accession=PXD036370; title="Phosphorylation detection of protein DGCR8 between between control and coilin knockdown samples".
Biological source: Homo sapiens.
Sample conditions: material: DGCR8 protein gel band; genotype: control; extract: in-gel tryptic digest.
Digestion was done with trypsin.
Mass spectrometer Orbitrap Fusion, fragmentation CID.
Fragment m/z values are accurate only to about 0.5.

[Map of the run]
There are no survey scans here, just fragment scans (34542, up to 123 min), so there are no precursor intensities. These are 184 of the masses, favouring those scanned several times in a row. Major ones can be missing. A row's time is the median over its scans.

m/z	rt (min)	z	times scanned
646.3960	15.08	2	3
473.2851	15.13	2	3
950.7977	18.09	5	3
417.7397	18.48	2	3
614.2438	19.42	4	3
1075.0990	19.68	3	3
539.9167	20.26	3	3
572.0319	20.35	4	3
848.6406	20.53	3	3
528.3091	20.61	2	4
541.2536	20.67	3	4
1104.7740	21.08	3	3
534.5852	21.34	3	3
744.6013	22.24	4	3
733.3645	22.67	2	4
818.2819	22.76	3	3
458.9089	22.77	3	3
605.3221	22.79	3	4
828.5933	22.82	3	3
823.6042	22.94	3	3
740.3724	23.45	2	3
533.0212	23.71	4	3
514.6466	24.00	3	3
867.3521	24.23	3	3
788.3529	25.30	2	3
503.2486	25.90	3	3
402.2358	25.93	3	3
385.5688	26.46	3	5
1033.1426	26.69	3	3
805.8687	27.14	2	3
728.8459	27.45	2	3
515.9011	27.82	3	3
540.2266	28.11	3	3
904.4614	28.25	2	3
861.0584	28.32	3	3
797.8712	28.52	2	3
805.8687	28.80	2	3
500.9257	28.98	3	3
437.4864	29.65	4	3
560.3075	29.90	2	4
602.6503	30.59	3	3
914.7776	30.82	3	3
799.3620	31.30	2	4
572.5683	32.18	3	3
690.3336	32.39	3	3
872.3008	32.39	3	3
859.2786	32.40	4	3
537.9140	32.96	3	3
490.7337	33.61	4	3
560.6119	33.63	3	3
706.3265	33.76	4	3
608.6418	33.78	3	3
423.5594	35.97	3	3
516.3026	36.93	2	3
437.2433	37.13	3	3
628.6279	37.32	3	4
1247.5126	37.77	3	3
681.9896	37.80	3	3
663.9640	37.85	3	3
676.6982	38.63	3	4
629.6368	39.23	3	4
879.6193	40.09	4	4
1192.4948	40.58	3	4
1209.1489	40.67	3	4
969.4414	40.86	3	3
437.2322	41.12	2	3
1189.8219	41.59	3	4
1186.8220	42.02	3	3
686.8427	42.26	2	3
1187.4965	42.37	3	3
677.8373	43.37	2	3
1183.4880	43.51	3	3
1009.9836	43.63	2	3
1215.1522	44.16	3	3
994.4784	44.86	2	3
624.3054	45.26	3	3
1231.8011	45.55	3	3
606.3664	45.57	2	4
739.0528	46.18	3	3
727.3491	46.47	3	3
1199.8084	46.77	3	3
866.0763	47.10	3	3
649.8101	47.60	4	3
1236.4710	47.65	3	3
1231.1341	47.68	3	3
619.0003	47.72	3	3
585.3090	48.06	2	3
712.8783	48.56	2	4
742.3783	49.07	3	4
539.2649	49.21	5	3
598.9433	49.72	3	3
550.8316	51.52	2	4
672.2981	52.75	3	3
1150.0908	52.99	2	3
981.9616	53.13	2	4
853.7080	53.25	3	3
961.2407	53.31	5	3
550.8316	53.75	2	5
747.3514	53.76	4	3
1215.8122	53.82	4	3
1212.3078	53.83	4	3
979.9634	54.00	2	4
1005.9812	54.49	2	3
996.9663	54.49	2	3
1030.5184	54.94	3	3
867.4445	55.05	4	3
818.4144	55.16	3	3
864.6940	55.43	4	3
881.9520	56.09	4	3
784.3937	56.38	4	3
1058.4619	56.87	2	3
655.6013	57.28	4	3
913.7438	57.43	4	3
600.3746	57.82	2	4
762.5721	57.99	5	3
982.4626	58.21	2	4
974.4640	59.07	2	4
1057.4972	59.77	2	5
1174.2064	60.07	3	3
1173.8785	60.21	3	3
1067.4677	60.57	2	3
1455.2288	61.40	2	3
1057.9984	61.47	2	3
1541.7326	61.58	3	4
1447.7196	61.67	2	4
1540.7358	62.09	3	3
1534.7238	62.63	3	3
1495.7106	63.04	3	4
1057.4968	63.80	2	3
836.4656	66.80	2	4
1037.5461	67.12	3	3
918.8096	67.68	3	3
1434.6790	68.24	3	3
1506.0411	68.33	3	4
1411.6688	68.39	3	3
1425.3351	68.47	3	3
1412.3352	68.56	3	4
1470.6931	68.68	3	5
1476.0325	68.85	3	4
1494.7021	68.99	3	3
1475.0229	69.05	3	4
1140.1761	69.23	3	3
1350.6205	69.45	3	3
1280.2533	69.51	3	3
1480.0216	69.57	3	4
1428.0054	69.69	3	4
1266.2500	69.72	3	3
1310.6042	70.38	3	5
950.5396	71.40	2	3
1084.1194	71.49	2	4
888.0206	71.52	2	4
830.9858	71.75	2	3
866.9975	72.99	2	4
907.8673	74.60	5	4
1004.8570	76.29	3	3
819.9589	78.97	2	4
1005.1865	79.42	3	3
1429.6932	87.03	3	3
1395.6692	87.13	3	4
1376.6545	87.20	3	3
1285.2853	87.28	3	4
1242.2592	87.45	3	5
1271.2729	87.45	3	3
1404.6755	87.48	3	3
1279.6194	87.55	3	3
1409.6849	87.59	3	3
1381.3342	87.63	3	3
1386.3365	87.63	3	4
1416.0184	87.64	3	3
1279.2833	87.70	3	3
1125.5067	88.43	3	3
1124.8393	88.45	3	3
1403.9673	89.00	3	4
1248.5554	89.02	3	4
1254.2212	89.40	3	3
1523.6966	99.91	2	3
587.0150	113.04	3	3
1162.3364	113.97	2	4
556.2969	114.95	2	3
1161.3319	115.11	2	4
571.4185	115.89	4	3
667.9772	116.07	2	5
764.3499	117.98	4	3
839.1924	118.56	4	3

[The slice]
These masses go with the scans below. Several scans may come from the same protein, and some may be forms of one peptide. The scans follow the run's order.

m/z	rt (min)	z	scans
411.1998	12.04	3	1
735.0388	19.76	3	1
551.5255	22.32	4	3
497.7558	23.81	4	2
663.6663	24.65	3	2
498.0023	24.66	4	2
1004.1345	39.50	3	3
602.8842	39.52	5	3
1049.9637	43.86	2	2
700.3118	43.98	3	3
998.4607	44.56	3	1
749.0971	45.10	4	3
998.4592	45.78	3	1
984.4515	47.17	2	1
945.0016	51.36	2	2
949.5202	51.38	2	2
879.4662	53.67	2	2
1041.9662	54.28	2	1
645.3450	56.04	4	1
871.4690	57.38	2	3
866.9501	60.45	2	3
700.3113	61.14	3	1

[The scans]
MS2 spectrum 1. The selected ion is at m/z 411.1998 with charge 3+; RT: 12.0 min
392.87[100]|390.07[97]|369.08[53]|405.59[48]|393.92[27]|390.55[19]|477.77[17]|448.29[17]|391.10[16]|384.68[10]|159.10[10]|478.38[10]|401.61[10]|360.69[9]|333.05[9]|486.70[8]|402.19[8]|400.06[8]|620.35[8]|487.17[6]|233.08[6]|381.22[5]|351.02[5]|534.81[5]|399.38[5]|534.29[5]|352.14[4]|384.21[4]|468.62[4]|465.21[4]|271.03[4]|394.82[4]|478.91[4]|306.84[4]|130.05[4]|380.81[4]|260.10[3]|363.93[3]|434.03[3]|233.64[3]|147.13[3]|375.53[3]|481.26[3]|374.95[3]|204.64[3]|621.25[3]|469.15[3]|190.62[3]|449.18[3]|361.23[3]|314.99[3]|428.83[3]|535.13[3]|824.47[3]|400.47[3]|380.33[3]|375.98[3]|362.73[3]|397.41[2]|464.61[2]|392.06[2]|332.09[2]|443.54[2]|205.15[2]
Annotated peaks: 147.13 (y1); 260.10 (y2); 271.03 (b2); 384.68 (y7^2); 390.07 (b3-H2O); 392.87 (b7^2); 405.59 (precursor-H2O^3); 448.29 (y4); 449.18 (y4 M+1); 465.21 (b4); 477.77 (b9-H2O^2); 481.26 (y9^2); 486.70 (b9^2); 620.35 (y6); 621.25 (y6 M+1); 824.47 (y8)
Proposed peptides:
#1 RNHGM(+15.99)GDTSIK: 99%

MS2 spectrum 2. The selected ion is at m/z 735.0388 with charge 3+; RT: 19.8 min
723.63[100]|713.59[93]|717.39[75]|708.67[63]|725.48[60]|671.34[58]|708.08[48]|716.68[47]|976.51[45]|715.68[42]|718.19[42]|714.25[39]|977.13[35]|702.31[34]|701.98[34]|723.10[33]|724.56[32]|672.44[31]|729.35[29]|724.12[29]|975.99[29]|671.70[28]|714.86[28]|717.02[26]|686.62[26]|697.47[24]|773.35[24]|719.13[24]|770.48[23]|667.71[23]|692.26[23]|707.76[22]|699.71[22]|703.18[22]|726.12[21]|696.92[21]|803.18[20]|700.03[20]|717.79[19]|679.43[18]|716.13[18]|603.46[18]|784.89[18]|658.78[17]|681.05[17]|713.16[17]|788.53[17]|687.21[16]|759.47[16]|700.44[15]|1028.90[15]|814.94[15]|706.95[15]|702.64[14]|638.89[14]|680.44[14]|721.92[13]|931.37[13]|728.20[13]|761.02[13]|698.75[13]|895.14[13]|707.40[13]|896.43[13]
Annotated peaks: 671.34 (y6); 717.02 (b13^2); 729.35 (b7); 770.48 (y7); 814.94 (b15^2)
Proposed peptides:
#1 NHGM(+15.99)GDTSIKFEVVPGKNQK selected as M+1: 35%

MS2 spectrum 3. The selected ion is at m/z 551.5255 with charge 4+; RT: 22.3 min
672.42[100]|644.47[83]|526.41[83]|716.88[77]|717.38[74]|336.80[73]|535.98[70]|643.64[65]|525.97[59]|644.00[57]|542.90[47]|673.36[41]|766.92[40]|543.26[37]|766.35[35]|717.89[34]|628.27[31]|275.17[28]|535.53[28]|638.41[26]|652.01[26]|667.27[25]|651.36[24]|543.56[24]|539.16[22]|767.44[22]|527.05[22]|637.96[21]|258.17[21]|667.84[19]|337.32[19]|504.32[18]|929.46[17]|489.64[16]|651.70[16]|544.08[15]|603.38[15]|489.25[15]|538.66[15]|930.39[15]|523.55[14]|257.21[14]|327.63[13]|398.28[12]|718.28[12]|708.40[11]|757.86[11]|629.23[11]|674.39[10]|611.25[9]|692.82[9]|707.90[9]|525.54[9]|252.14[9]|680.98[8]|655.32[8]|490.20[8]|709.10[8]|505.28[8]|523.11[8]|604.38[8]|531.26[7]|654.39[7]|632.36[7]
Annotated peaks: 252.14 (b2); 257.21 (y2-H2O or b5^2); 258.17 (y2-NH3); 275.17 (y2); 336.80 (y6^2); 526.41 (y14^3); 611.25 (b6-NH3); 628.27 (b6); 629.23 (b6 M+1); 632.36 (y17^3); 637.96 (y11^2); 644.00 (b18^3); 654.39 (y6-H2O); 667.27 (b12^2); 672.42 (y6); 673.36 (y6 M+1); 716.88 (b13^2); 766.35 (b14^2); 929.46 (b9)
Proposed peptides:
#1 NHGM(+15.99)GDTSIKFEVVPGKN(+0.98)QK: 75%
#2 NH(+15.99)GMGDTSIKFEVVPGKN(+0.98)QK: 10%
#3 NHGM(+15.99)GDTSIKFEVVPGKNQ(+0.98)K: 5%

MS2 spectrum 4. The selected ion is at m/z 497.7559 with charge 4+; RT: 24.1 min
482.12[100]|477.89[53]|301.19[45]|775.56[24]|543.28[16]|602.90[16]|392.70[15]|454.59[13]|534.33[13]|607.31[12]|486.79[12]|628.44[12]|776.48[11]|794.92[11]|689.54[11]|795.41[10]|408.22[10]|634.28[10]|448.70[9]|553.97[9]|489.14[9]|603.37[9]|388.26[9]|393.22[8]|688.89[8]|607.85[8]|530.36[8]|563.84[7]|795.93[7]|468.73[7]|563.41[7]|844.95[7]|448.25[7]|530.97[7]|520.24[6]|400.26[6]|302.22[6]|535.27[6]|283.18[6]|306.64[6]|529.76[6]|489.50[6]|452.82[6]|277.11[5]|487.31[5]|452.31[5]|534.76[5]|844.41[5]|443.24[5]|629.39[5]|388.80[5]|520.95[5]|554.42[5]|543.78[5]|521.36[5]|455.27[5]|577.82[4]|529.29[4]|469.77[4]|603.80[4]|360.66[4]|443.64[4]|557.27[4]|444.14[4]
Annotated peaks: 301.19 (y3); 388.26 (y7^2); 392.70 (b7^2); 400.26 (y4); 408.22 (b3); 454.59 (b12^3); 477.89 (b9-H2O^2); 486.79 (b9^2); 534.33 (b10-H2O^2); 543.28 (b10^2); 602.90 (y11^2); 607.31 (b11^2); 628.44 (y6); 629.39 (y6 M+1); 775.56 (y7); 776.48 (y7 M+1); 794.92 (b14^2)
Proposed peptides:
#1 RNHGM(+15.99)GDTSIKFEVVPGK: 99%

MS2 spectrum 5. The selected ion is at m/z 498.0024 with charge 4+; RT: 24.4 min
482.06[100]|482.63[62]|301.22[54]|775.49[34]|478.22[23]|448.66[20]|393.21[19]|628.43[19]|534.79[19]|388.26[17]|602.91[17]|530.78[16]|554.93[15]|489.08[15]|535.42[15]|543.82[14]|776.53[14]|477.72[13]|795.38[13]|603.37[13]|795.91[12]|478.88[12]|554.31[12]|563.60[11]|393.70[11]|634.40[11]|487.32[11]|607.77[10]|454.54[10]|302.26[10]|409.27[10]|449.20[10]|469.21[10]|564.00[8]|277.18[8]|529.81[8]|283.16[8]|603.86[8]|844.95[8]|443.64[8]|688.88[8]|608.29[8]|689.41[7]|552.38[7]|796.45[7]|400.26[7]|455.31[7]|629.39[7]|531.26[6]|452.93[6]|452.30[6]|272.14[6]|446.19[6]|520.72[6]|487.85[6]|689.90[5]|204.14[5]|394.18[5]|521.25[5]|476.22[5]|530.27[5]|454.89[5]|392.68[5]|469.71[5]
Relative to scan 4, this peptide measures about 0.99 Da heavier. Shared peaks include that scan's b11^2, b14^2, y3, y4, y6, y7, y7^2 and y11^2.
Annotated peaks: 204.14 (y2); 272.14 (b2); 301.22 (y3); 388.26 (y7^2); 393.21 (b7^2); 400.26 (y4); 409.27 (b3); 487.32 (b9^2); 530.78 (b14^3); 534.79 (b10-H2O^2); 552.38 (y10^2); 602.91 (y11^2); 607.77 (b11^2); 628.43 (y6); 629.39 (y6 M+1); 688.88 (y13^2); 775.49 (y7); 776.53 (y7 M+1); 795.38 (b14^2); 844.95 (b15^2)
Proposed peptides:
#1 RN(+0.98)HGM(+15.99)GDTSIKFEVVPGK: 90%
#2 RN(+0.98)H(+15.99)GMGDTSIKFEVVPGK: 5%

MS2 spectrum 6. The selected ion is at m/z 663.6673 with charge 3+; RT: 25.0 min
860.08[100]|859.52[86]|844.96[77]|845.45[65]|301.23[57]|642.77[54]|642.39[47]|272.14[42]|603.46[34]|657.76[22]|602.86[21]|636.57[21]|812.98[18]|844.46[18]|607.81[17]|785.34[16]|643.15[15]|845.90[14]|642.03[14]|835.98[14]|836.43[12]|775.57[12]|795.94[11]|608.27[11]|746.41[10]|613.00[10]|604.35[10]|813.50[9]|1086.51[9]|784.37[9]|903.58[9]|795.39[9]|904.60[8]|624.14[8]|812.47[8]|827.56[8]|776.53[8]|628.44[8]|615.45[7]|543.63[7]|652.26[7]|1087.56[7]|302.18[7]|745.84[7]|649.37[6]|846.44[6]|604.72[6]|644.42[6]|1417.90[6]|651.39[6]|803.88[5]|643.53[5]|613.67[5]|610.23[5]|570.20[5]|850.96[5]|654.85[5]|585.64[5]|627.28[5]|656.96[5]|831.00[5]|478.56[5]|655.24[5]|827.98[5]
The same neutral mass as scan 5, in a different charge state. The peaks in common include that scan's b2, b11^2, b14^2, b15^2, y3, y6, y7 and y11^2.
Annotated peaks: 272.14 (b2); 301.23 (y3); 602.86 (y11^2); 607.81 (b11^2); 628.44 (y6); 642.39 (a6); 651.39 (y12-H2O^2); 652.26 (b6-H2O); 657.76 (precursor-H2O^3); 745.84 (b13^2); 775.57 (y7); 785.34 (b7); 795.39 (b14^2); 835.98 (b15-H2O^2); 844.96 (b15^2); 859.52 (y16^2); 903.58 (y8); 1086.51 (b10); 1087.56 (b10 M+1)
Proposed peptides:
#1 RN(+0.98)HGM(+15.99)GDTSIKFEVVPGK: 75%
#2 RN(+0.98)H(+15.99)GMGDTSIKFEVVPGK: 10%
#3 R(+0.98)NHGM(+15.99)GDTSIKFEVVPGK: 5%

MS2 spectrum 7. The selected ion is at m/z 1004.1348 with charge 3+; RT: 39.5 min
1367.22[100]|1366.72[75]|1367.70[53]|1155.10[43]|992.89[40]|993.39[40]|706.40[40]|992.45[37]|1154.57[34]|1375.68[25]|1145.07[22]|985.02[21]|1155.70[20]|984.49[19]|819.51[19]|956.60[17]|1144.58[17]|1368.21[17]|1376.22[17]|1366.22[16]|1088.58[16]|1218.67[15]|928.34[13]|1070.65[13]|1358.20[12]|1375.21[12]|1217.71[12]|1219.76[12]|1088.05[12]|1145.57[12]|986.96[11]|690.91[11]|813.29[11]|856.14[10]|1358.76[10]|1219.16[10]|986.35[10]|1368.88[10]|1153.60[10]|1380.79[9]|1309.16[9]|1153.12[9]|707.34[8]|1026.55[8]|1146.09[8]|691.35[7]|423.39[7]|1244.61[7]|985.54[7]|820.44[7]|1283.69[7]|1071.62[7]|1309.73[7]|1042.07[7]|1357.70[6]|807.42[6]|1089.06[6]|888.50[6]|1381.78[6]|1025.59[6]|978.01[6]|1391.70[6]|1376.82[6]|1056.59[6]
Annotated peaks: 690.91 (y11^2); 706.40 (y6); 707.34 (y6 M+1); 819.51 (y7); 820.44 (y7 M+1); 856.14 (y21^3); 888.50 (b15-H2O^2); 956.60 (y8); 984.49 (y16^2); 1025.59 (b9-H2O); 1026.55 (b9-NH3); 1042.07 (y17^2); 1070.65 (y9); 1071.62 (y9 M+1); 1153.12 (b19^2); 1154.57 (y19^2); 1217.71 (y10); 1218.67 (y20^2); 1366.22 (b23-H2O^2); 1375.21 (b23^2); 1380.79 (y11); 1381.78 (y11 M+1)
Proposed peptides:
#1 QTSEEKPKDSEELEYFNHISIEDSR: 90%

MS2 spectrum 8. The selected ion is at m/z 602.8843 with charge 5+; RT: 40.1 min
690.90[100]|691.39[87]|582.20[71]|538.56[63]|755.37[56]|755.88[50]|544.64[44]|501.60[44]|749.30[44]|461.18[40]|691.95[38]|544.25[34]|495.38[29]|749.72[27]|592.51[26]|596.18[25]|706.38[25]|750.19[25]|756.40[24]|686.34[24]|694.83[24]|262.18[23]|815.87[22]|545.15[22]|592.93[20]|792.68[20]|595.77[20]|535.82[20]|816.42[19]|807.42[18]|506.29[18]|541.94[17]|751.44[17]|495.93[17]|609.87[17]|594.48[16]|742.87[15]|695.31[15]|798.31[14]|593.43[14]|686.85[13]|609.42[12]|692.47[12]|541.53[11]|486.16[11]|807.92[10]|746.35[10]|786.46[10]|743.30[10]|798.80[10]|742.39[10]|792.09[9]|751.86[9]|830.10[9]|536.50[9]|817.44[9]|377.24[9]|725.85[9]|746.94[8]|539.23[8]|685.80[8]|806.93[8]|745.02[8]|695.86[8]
Annotated peaks: 262.18 (y2); 377.24 (y3); 501.60 (b13^3); 506.29 (y4); 544.64 (b14^3); 690.90 (y11^2); 694.83 (b12^2); 706.38 (y6); 755.37 (y12^2); 815.87 (b14^2)
Proposed peptides:
#1 QTSEEKPKDSEELEYFNHISIEDSR: 90%

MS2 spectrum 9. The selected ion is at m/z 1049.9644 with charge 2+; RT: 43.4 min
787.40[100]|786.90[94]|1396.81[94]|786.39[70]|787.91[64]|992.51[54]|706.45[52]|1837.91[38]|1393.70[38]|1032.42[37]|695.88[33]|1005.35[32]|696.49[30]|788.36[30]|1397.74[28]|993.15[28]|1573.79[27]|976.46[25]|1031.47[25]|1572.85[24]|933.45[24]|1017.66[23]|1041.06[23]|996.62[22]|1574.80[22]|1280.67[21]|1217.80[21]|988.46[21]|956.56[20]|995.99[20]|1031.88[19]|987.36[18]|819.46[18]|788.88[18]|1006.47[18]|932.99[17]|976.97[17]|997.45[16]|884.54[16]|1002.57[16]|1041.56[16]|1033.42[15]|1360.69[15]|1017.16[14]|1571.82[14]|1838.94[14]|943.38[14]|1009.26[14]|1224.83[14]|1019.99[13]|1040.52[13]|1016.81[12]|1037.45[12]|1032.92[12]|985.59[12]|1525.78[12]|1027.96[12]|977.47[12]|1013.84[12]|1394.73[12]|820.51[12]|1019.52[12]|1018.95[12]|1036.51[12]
Annotated peaks: 706.45 (y6); 819.46 (y7); 820.51 (y7 M+1); 884.54 (y14^2); 992.51 (y16^2); 1041.06 (precursor-H2O^2); 1280.67 (b10); 1393.70 (b11); 1394.73 (b11 M+1); 1396.81 (y11); 1397.74 (y11 M+1); 1525.78 (y12); 1837.91 (b15); 1838.94 (b15 M+1)
Proposed peptides:
#1 DSEELEYFNH(+15.99)ISIEDSR: 45%

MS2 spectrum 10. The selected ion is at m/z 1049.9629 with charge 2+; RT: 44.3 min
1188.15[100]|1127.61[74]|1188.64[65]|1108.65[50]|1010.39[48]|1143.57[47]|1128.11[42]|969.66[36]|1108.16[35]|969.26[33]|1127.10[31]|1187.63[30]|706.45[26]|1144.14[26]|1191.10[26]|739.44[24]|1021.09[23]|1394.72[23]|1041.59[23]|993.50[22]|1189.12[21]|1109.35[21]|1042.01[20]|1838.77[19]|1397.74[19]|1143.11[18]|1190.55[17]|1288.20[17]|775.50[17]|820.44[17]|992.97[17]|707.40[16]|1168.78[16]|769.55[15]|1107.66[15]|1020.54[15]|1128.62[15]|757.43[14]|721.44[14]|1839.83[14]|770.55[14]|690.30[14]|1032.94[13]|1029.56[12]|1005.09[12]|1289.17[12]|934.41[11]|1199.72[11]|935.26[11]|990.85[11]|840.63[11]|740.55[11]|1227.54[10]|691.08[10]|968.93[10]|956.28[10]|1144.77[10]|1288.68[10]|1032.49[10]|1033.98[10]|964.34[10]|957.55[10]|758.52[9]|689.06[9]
Annotated peaks: no ion series assigned
Proposed peptides: unassigned

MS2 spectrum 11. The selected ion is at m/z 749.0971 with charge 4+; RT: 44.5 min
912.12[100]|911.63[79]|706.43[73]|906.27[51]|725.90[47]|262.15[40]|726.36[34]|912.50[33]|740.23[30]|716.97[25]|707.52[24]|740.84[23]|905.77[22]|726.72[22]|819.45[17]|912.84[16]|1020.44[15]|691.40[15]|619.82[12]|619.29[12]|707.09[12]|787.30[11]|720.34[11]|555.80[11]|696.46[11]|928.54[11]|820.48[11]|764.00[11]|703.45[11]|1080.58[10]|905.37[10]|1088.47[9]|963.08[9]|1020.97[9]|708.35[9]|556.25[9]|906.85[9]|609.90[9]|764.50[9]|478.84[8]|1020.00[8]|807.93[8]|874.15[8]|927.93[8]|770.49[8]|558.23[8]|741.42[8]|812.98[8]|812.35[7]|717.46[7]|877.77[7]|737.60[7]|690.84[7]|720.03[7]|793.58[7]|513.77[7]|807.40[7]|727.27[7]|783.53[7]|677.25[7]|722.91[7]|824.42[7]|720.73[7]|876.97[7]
Relative to scan 7, the neutral mass is about 17.02 Da lighter. The peaks in common include scan 7's y6, y7 and y11^2.
Annotated peaks: 262.15 (y2); 478.84 (y8^2); 513.77 (b9^2); 558.23 (b5); 619.29 (y5); 690.84 (y11^2); 706.43 (y6); 725.90 (b18^3); 807.40 (b14^2); 819.45 (y7); 820.48 (y7 M+1); 911.63 (b23^3 or b8); 1088.47 (b18^2)
Proposed peptides:
#1 (-17.03)-QTSEEKPKDSEELEYFNHISIEDSR: 99%

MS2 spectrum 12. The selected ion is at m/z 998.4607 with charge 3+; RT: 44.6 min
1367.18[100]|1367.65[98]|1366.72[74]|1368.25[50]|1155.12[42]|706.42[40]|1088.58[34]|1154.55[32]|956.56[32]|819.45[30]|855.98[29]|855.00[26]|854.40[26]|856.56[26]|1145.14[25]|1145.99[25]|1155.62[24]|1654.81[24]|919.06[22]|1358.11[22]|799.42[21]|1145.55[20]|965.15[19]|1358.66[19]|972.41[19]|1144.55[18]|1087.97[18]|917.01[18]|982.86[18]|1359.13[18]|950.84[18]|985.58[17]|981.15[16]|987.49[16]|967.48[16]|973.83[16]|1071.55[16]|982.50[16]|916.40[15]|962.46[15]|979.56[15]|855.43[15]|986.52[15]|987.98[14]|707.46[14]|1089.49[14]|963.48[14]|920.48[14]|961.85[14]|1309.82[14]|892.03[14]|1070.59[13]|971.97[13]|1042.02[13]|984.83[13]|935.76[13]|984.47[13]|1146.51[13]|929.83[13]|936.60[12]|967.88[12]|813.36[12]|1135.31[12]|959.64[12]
Compared with scan 7, the neutral mass is about 17.02 Da lighter. Recurring here: that scan's y6, y7, y8, y9, y16^2, y17^2, y19^2 and y21^3. Shifted by that mass, divided by the ion's charge: scan 7's b19^2 to 1144.55, b23^2 to 1366.72.
Annotated peaks: 706.42 (y6); 707.46 (y6 M+1); 819.45 (y7); 855.98 (y21^3); 956.56 (y8); 962.46 (b16^2); 984.83 (y16^2); 1042.02 (y17^2); 1070.59 (y9); 1087.97 (b18^2); 1144.55 (b19^2); 1154.55 (y19^2); 1366.72 (b23^2)
Proposed peptides:
#1 (-17.03)-QTSEEKPKDSEELEYFNHISIEDSR: 90%

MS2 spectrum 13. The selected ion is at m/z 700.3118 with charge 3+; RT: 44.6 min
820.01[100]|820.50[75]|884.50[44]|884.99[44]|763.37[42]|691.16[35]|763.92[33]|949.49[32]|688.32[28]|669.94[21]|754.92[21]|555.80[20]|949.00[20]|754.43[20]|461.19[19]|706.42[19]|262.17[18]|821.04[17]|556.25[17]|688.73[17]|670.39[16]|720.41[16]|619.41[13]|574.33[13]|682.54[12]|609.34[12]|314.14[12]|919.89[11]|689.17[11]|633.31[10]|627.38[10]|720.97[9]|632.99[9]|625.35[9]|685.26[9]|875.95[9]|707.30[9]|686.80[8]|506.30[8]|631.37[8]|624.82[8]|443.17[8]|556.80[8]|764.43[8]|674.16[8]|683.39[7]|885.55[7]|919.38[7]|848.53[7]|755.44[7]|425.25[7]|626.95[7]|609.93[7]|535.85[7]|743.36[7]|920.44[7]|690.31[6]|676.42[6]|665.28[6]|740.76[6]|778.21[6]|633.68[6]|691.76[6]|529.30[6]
Annotated peaks: no ion series assigned
Proposed peptides: no peptide assigned

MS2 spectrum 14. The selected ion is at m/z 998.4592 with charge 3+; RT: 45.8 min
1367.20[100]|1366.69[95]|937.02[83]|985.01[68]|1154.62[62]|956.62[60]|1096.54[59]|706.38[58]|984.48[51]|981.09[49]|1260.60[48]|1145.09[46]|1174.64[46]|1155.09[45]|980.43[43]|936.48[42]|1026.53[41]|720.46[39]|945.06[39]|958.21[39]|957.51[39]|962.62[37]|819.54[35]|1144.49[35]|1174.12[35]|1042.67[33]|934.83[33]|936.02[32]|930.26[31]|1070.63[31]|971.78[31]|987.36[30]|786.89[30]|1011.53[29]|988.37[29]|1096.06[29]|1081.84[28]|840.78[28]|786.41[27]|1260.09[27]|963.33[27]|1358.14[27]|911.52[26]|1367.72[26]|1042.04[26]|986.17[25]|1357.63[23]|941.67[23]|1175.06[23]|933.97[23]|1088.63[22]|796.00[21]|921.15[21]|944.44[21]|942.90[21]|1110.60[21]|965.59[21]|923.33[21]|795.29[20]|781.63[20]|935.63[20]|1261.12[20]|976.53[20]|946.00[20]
The same precursor as scan 12. The peaks in common include that scan's b23^2, y6, y7, y8, y9, y16^2, y17^2 and y19^2.
Annotated peaks: 706.38 (y6); 819.54 (y7); 911.52 (b8); 956.62 (y8); 957.51 (y8 M+1); 962.62 (b16^2); 984.48 (y16^2); 1026.53 (b9); 1042.04 (y17^2); 1070.63 (y9); 1144.49 (b19^2); 1154.62 (y19^2); 1366.69 (b23^2)
Proposed peptides:
#1 (-17.03)-QTSEEKPKDSEELEYFNHISIEDSR: 90%

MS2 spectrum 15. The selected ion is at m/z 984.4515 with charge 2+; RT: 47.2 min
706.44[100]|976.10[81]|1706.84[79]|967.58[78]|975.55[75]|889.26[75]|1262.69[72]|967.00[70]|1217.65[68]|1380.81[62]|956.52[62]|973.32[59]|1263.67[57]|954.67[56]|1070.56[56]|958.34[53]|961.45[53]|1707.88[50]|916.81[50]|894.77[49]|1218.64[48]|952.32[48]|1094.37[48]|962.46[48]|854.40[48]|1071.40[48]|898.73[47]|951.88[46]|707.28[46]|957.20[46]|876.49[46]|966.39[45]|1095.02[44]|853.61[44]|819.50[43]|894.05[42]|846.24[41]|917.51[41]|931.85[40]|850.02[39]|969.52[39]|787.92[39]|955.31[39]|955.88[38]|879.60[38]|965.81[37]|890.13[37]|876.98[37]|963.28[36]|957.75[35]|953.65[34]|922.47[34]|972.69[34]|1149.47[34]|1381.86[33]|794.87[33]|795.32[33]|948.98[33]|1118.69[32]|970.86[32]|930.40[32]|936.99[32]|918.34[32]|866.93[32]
Relative to scan 7, this peptide measures about 1042.49 Da lighter. Recurring here: scan 7's y6, y7, y8, y9, y10 and y11.
Annotated peaks: 706.44 (y6); 707.28 (y6 M+1); 819.50 (y7); 876.49 (y14^2); 956.52 (y8); 975.55 (precursor-H2O^2); 1070.56 (y9); 1071.40 (y9 M+1); 1149.47 (b9); 1217.65 (y10); 1218.64 (y10 M+1); 1262.69 (b10); 1263.67 (b10 M+1); 1380.81 (y11); 1381.86 (y11 M+1); 1706.84 (b14); 1707.88 (b14 M+1)
Proposed peptides:
#1 SEELEYFNHISIEDSR: 99%

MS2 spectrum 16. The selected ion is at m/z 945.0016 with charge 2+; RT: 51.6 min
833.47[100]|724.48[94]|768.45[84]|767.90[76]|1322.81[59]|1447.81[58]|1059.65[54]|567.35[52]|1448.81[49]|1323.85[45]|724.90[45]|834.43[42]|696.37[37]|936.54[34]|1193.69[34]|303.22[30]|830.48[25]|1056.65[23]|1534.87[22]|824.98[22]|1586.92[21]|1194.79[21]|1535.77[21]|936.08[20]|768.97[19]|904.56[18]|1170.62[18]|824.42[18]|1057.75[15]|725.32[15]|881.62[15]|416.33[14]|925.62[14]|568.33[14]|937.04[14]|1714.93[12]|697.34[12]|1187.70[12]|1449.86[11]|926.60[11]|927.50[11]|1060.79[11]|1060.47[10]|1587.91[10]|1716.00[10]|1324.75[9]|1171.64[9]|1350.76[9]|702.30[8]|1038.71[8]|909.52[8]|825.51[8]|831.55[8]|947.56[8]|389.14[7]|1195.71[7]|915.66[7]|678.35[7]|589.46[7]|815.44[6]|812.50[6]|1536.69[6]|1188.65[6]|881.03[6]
Annotated peaks: 303.22 (y2); 416.33 (y3); 567.35 (y4); 568.33 (y4 M+1); 678.35 (y5-H2O); 696.37 (y5); 697.34 (y5 M+1); 702.30 (b7); 724.48 (y11^2); 767.90 (y12^2); 812.50 (b8-H2O); 824.42 (y13^2); 830.48 (b8); 831.55 (b8 M+1); 833.47 (y6); 834.43 (y6 M+1); 881.03 (y14^2); 909.52 (y15^2); 915.66 (a9); 925.62 (b9-H2O); 936.08 (precursor-H2O^2); 1038.71 (b10-H2O); 1056.65 (b10); 1057.75 (b10 M+1); 1059.65 (y8); 1060.47 (y8 M+1); 1170.62 (y9-NH3); 1171.64 (y9-NH3 M+1); 1187.70 (y9); 1188.65 (y9 M+1); 1193.69 (b11); 1194.79 (b11 M+1); 1322.81 (b12); 1323.85 (b12 M+1); 1350.76 (y10); 1447.81 (y11); 1448.81 (y11 M+1); 1534.87 (y12); 1535.77 (y12 M+1); 1586.92 (b14); 1587.91 (b14 M+1); 1714.93 (b15); 1716.00 (b15 M+1)
Proposed peptides:
#1 AGLLSPYQILHEC(+47.98)LKR: 90%

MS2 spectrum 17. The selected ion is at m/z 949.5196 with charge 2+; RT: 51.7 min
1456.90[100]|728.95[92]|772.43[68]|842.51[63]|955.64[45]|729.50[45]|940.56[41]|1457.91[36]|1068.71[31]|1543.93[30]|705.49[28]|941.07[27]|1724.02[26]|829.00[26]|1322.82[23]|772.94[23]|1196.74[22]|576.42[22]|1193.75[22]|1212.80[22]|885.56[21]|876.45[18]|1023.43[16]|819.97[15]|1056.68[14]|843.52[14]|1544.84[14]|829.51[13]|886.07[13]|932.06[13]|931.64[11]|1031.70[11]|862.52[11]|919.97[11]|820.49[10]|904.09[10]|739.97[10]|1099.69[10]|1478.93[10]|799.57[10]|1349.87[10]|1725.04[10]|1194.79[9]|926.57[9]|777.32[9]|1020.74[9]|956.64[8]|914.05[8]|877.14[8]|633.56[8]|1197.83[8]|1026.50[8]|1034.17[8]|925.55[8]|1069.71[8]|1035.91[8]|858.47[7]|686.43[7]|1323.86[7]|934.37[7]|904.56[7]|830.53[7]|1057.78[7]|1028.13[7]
Compared with scan 16, the neutral mass is about 9.04 Da heavier. The peaks in common include that scan's b8, b10, b11 and b12. Moved by the same mass: scan 16's b15 to 1724.02, y4 to 576.42, y5 to 705.49, y6 to 842.51, y8 to 1068.71.
Annotated peaks: 576.42 (y4); 705.49 (y5); 728.95 (y11^2); 772.43 (y12^2); 829.00 (y13^2); 830.53 (b8); 842.51 (y6); 843.52 (y6 M+1); 862.52 (b15^2); 885.56 (y14^2); 914.05 (y15^2); 925.55 (b9-H2O); 926.57 (b9-NH3); 940.56 (precursor-H2O^2); 955.64 (y7); 956.64 (y7 M+1); 1056.68 (b10); 1057.78 (b10 M+1); 1068.71 (y8); 1069.71 (y8 M+1); 1193.75 (b11); 1194.79 (b11 M+1); 1196.74 (y9); 1197.83 (y9 M+1); 1322.82 (b12); 1323.86 (b12 M+1); 1456.90 (y11); 1457.91 (y11 M+1); 1543.93 (y12); 1544.84 (y12 M+1); 1724.02 (b15); 1725.04 (b15 M+1)
Proposed peptides:
#1 AGLLSPYQILHEC(+57.02)LKR: 99%

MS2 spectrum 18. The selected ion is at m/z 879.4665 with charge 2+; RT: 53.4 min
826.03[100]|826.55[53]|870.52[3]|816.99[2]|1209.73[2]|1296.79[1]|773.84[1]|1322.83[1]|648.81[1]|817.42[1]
Annotated peaks: no ion series assigned
Proposed peptides: no confident match

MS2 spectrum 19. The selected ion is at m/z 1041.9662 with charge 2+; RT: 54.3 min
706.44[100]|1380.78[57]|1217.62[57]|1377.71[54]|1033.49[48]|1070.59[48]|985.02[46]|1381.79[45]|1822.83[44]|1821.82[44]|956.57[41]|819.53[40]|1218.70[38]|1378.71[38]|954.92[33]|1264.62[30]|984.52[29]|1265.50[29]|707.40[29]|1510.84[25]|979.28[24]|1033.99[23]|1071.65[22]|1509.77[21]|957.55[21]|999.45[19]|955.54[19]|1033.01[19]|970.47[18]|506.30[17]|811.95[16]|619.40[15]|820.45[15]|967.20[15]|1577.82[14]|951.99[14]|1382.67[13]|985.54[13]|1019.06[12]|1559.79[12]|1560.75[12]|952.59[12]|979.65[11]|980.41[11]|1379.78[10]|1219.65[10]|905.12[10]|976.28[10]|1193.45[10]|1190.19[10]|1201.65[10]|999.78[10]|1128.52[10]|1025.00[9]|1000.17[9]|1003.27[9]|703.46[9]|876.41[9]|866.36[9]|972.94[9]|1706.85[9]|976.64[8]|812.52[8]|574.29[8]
Relative to scan 15, this peptide measures about 115.03 Da heavier. Shared peaks include that scan's y6, y7, y8, y9, y10, y11 and y14^2. Shifted by that mass: that scan's b9 to 1264.62 (b10 here), b10 to 1377.71 (b11 here), b14 to 1821.82 (b15 here).
Annotated peaks: 506.30 (y4); 574.29 (b5); 619.40 (y5); 703.46 (b6); 706.44 (y6); 707.40 (y6 M+1); 811.95 (y13^2); 819.53 (y7); 820.45 (y7 M+1); 866.36 (b7); 876.41 (y14^2); 954.92 (b16^2); 956.57 (y8); 957.55 (y8 M+1); 984.52 (y16^2); 1033.01 (precursor-H2O^2); 1070.59 (y9); 1071.65 (y9 M+1); 1217.62 (y10); 1218.70 (y10 M+1); 1264.62 (b10); 1265.50 (b10 M+1); 1377.71 (b11); 1378.71 (b11 M+1); 1380.78 (y11); 1381.79 (y11 M+1); 1509.77 (y12); 1559.79 (b13-H2O); 1577.82 (b13); 1706.85 (b14); 1821.82 (b15); 1822.83 (b15 M+1)
Proposed peptides:
#1 DSEELEYFNHISIEDSR: 99%

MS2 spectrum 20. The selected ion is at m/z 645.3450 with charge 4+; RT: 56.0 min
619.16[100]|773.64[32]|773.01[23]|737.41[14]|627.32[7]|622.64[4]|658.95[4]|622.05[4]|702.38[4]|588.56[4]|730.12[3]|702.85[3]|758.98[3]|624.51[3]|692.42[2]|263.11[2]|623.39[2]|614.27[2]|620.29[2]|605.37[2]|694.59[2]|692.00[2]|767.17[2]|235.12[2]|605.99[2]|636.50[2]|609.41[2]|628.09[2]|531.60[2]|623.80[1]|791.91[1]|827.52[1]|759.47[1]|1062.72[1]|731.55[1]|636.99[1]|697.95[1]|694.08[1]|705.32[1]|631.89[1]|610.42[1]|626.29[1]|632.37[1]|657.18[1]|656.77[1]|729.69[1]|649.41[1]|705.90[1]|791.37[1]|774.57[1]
Annotated peaks: 263.11 (b2); 588.56 (b11^2); 658.95 (y10^2); 702.85 (y11^2); 758.98 (y12^2); 773.01 (y20^3); 773.64 (b20^3)
Proposed peptides:
#1 VYELTSKAGLLSPYQILH(+15.99)EC(+57.02)LK: 55%
#2 VYELTSKAGLLSP(+15.99)YQILHEC(+57.02)LK: 10%

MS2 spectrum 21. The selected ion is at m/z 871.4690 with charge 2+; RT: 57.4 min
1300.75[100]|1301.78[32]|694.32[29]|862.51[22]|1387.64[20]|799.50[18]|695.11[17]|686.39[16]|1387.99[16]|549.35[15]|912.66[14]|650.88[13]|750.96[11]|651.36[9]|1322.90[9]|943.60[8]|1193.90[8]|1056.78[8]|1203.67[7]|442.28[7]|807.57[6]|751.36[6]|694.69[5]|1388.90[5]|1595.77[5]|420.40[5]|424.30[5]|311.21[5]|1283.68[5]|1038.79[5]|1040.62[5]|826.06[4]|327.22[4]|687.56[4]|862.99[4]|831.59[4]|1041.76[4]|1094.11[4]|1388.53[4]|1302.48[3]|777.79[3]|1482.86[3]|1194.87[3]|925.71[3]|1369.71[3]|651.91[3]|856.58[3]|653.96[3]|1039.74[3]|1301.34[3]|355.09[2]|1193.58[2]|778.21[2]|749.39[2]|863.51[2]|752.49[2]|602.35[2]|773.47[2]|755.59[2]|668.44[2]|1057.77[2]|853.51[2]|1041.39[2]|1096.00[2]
Relative to scan 17, this peptide measures about 156.10 Da lighter. Recurring here: that scan's b10, b11 and b12. Moved by the same mass: that scan's y4 to 420.40 (y3 here), y5 to 549.35 (y4 here), y6 to 686.39 (y5 here), y7 to 799.50 (y6 here), y8 to 912.66 (y7 here).
Annotated peaks: 327.22 (a4); 420.40 (y3); 424.30 (b5-H2O); 442.28 (b5); 549.35 (y4); 602.35 (y9^2); 650.88 (y10^2); 668.44 (y5-H2O); 686.39 (y5); 687.56 (y5 M+1); 694.32 (y11^2); 750.96 (y12^2); 799.50 (y6); 807.57 (y13^2); 862.51 (precursor-H2O^2); 912.66 (y7); 925.71 (b9-H2O); 943.60 (b9); 1038.79 (b10-H2O); 1040.62 (y8); 1056.78 (b10); 1057.77 (b10 M+1); 1193.90 (b11); 1194.87 (b11 M+1); 1203.67 (y9); 1283.68 (y10-NH3); 1300.75 (y10); 1322.90 (b12); 1369.71 (y11-H2O); 1387.64 (y11)
Proposed peptides:
#1 AGLLSPYQILHEC(+57.02)LK: 99%

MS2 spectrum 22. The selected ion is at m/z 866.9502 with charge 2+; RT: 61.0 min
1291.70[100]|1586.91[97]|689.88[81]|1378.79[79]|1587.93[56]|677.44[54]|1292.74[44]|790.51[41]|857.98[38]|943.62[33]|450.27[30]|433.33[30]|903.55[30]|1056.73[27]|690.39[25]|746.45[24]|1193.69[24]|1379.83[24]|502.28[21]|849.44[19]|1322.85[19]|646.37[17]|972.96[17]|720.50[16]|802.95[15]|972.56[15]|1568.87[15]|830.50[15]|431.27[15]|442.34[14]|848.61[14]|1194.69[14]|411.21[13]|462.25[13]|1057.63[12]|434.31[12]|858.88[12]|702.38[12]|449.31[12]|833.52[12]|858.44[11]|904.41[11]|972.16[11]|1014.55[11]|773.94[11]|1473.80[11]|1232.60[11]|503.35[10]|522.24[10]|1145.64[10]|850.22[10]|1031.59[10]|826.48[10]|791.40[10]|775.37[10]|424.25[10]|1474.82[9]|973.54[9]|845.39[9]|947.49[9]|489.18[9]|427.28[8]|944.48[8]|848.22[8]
Compared with scan 21, the neutral mass is about 9.04 Da lighter. Shared peaks include scan 21's b5, b9, b10, b11 and b12. Moved by the same mass: scan 21's y3 to 411.21, y5 to 677.44, y6 to 790.51, y7 to 903.55, y8 to 1031.59.
Annotated peaks: 411.21 (y3); 442.34 (b5); 646.37 (y10^2); 677.44 (y5); 689.88 (y11^2); 702.38 (b7); 746.45 (y12^2); 790.51 (y6); 791.40 (y6 M+1); 802.95 (y13^2); 830.50 (b8); 857.98 (precursor-H2O^2); 903.55 (y7); 904.41 (y7 M+1); 943.62 (b9); 944.48 (b9 M+1); 1031.59 (y8); 1056.73 (b10); 1057.63 (b10 M+1); 1193.69 (b11); 1194.69 (y9); 1291.70 (y10); 1292.74 (y10 M+1); 1322.85 (b12); 1378.79 (y11); 1379.83 (y11 M+1); 1473.80 (b13); 1568.87 (b14-H2O); 1586.91 (b14); 1587.93 (b14 M+1)
Proposed peptides:
#1 AGLLSPYQILHEC(+47.98)LK: 90%

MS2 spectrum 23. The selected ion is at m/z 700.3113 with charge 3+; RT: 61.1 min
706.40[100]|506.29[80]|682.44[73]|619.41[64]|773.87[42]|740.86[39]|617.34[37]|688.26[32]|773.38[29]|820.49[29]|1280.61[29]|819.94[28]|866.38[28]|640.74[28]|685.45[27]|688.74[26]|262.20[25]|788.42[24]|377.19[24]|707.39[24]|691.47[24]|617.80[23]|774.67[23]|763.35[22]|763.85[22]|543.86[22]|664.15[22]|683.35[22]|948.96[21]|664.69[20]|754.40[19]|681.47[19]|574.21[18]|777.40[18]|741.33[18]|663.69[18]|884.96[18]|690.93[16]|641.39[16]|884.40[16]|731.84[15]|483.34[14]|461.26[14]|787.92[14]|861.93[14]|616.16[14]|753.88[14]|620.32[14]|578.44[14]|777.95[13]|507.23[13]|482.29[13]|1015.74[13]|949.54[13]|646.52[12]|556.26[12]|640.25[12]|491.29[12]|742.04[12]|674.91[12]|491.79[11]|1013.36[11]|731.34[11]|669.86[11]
Compared with scan 19, the neutral mass is about 15.99 Da heavier. The peaks in common include scan 19's b5, b7, y4, y5 and y6. Shifted by that mass, divided by the ion's charge: that scan's b10 to 1280.61, y13^2 to 819.94, y14^2 to 884.40.
Annotated peaks: 262.20 (y2); 377.19 (y3); 461.26 (b4); 506.29 (y4); 543.86 (y9^2); 556.26 (b5-H2O); 574.21 (b5); 617.34 (y10^2); 619.41 (y5); 620.32 (y5 M+1); 640.74 (b10^2); 706.40 (y6); 707.39 (y6 M+1); 731.84 (b12-H2O^2); 740.86 (b12^2); 763.35 (y12^2); 788.42 (b13-H2O^2); 819.94 (y13^2); 861.93 (b14^2); 866.38 (b7); 884.40 (y14^2); 948.96 (y15^2); 1280.61 (b10)
Proposed peptides:
#1 DSEELEYFNH(+15.99)ISIEDSR: 75%

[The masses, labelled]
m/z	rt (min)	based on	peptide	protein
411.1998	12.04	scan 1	RNHGM(+15.99)GDTSIK	DGCR8
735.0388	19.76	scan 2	NHGM(+15.99)GDTSIKFEVVPGKNQK selected as M+1 (only a guess)	DGCR8, if the peptide is right
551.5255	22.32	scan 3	NHGM(+15.99)GDTSIKFEVVPGKN(+0.98)QK (site uncertain)	DGCR8
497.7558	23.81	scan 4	RNHGM(+15.99)GDTSIKFEVVPGK	DGCR8
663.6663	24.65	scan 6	RN(+0.98)HGM(+15.99)GDTSIKFEVVPGK (site uncertain)	DGCR8
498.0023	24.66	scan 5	RN(+0.98)HGM(+15.99)GDTSIKFEVVPGK (site uncertain)	DGCR8
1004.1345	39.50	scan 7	QTSEEKPKDSEELEYFNHISIEDSR	DGCR8
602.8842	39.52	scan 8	QTSEEKPKDSEELEYFNHISIEDSR	DGCR8
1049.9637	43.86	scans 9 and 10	DSEELEYFNH(+15.99)ISIEDSR (only a guess)	DGCR8, if the peptide is right
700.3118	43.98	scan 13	unlabelled	-
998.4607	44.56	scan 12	(-17.03)-QTSEEKPKDSEELEYFNHISIEDSR	DGCR8
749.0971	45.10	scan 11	(-17.03)-QTSEEKPKDSEELEYFNHISIEDSR	DGCR8
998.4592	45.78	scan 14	(-17.03)-QTSEEKPKDSEELEYFNHISIEDSR	DGCR8
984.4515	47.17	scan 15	SEELEYFNHISIEDSR	DGCR8
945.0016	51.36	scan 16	AGLLSPYQILHEC(+47.98)LKR	DGCR8
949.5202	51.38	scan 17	AGLLSPYQILHEC(+57.02)LKR	DGCR8
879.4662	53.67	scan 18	unlabelled	-
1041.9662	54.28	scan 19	DSEELEYFNHISIEDSR	DGCR8
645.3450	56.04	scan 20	VYELTSKAGLLSPYQILH(+15.99)EC(+57.02)LK (uncertain)	DGCR8, if the peptide is right
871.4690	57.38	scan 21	AGLLSPYQILHEC(+57.02)LK	DGCR8
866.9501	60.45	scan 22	AGLLSPYQILHEC(+47.98)LK	DGCR8
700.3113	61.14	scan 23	DSEELEYFNH(+15.99)ISIEDSR (uncertain)	DGCR8, if the peptide is right

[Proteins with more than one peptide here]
- Scans 1, 3, 4, 5, 6, 7, 8, 11, 12, 14, 15, 16, 17, 19, 21 and 22: 8 peptides of Microprocessor complex subunit DGCR8 (DGCR8, Q8WYQ5). These scans cover residues 583-607 and 615-650 of its 773 residues. Scans 2, 9, 20 and 23 may belong here too.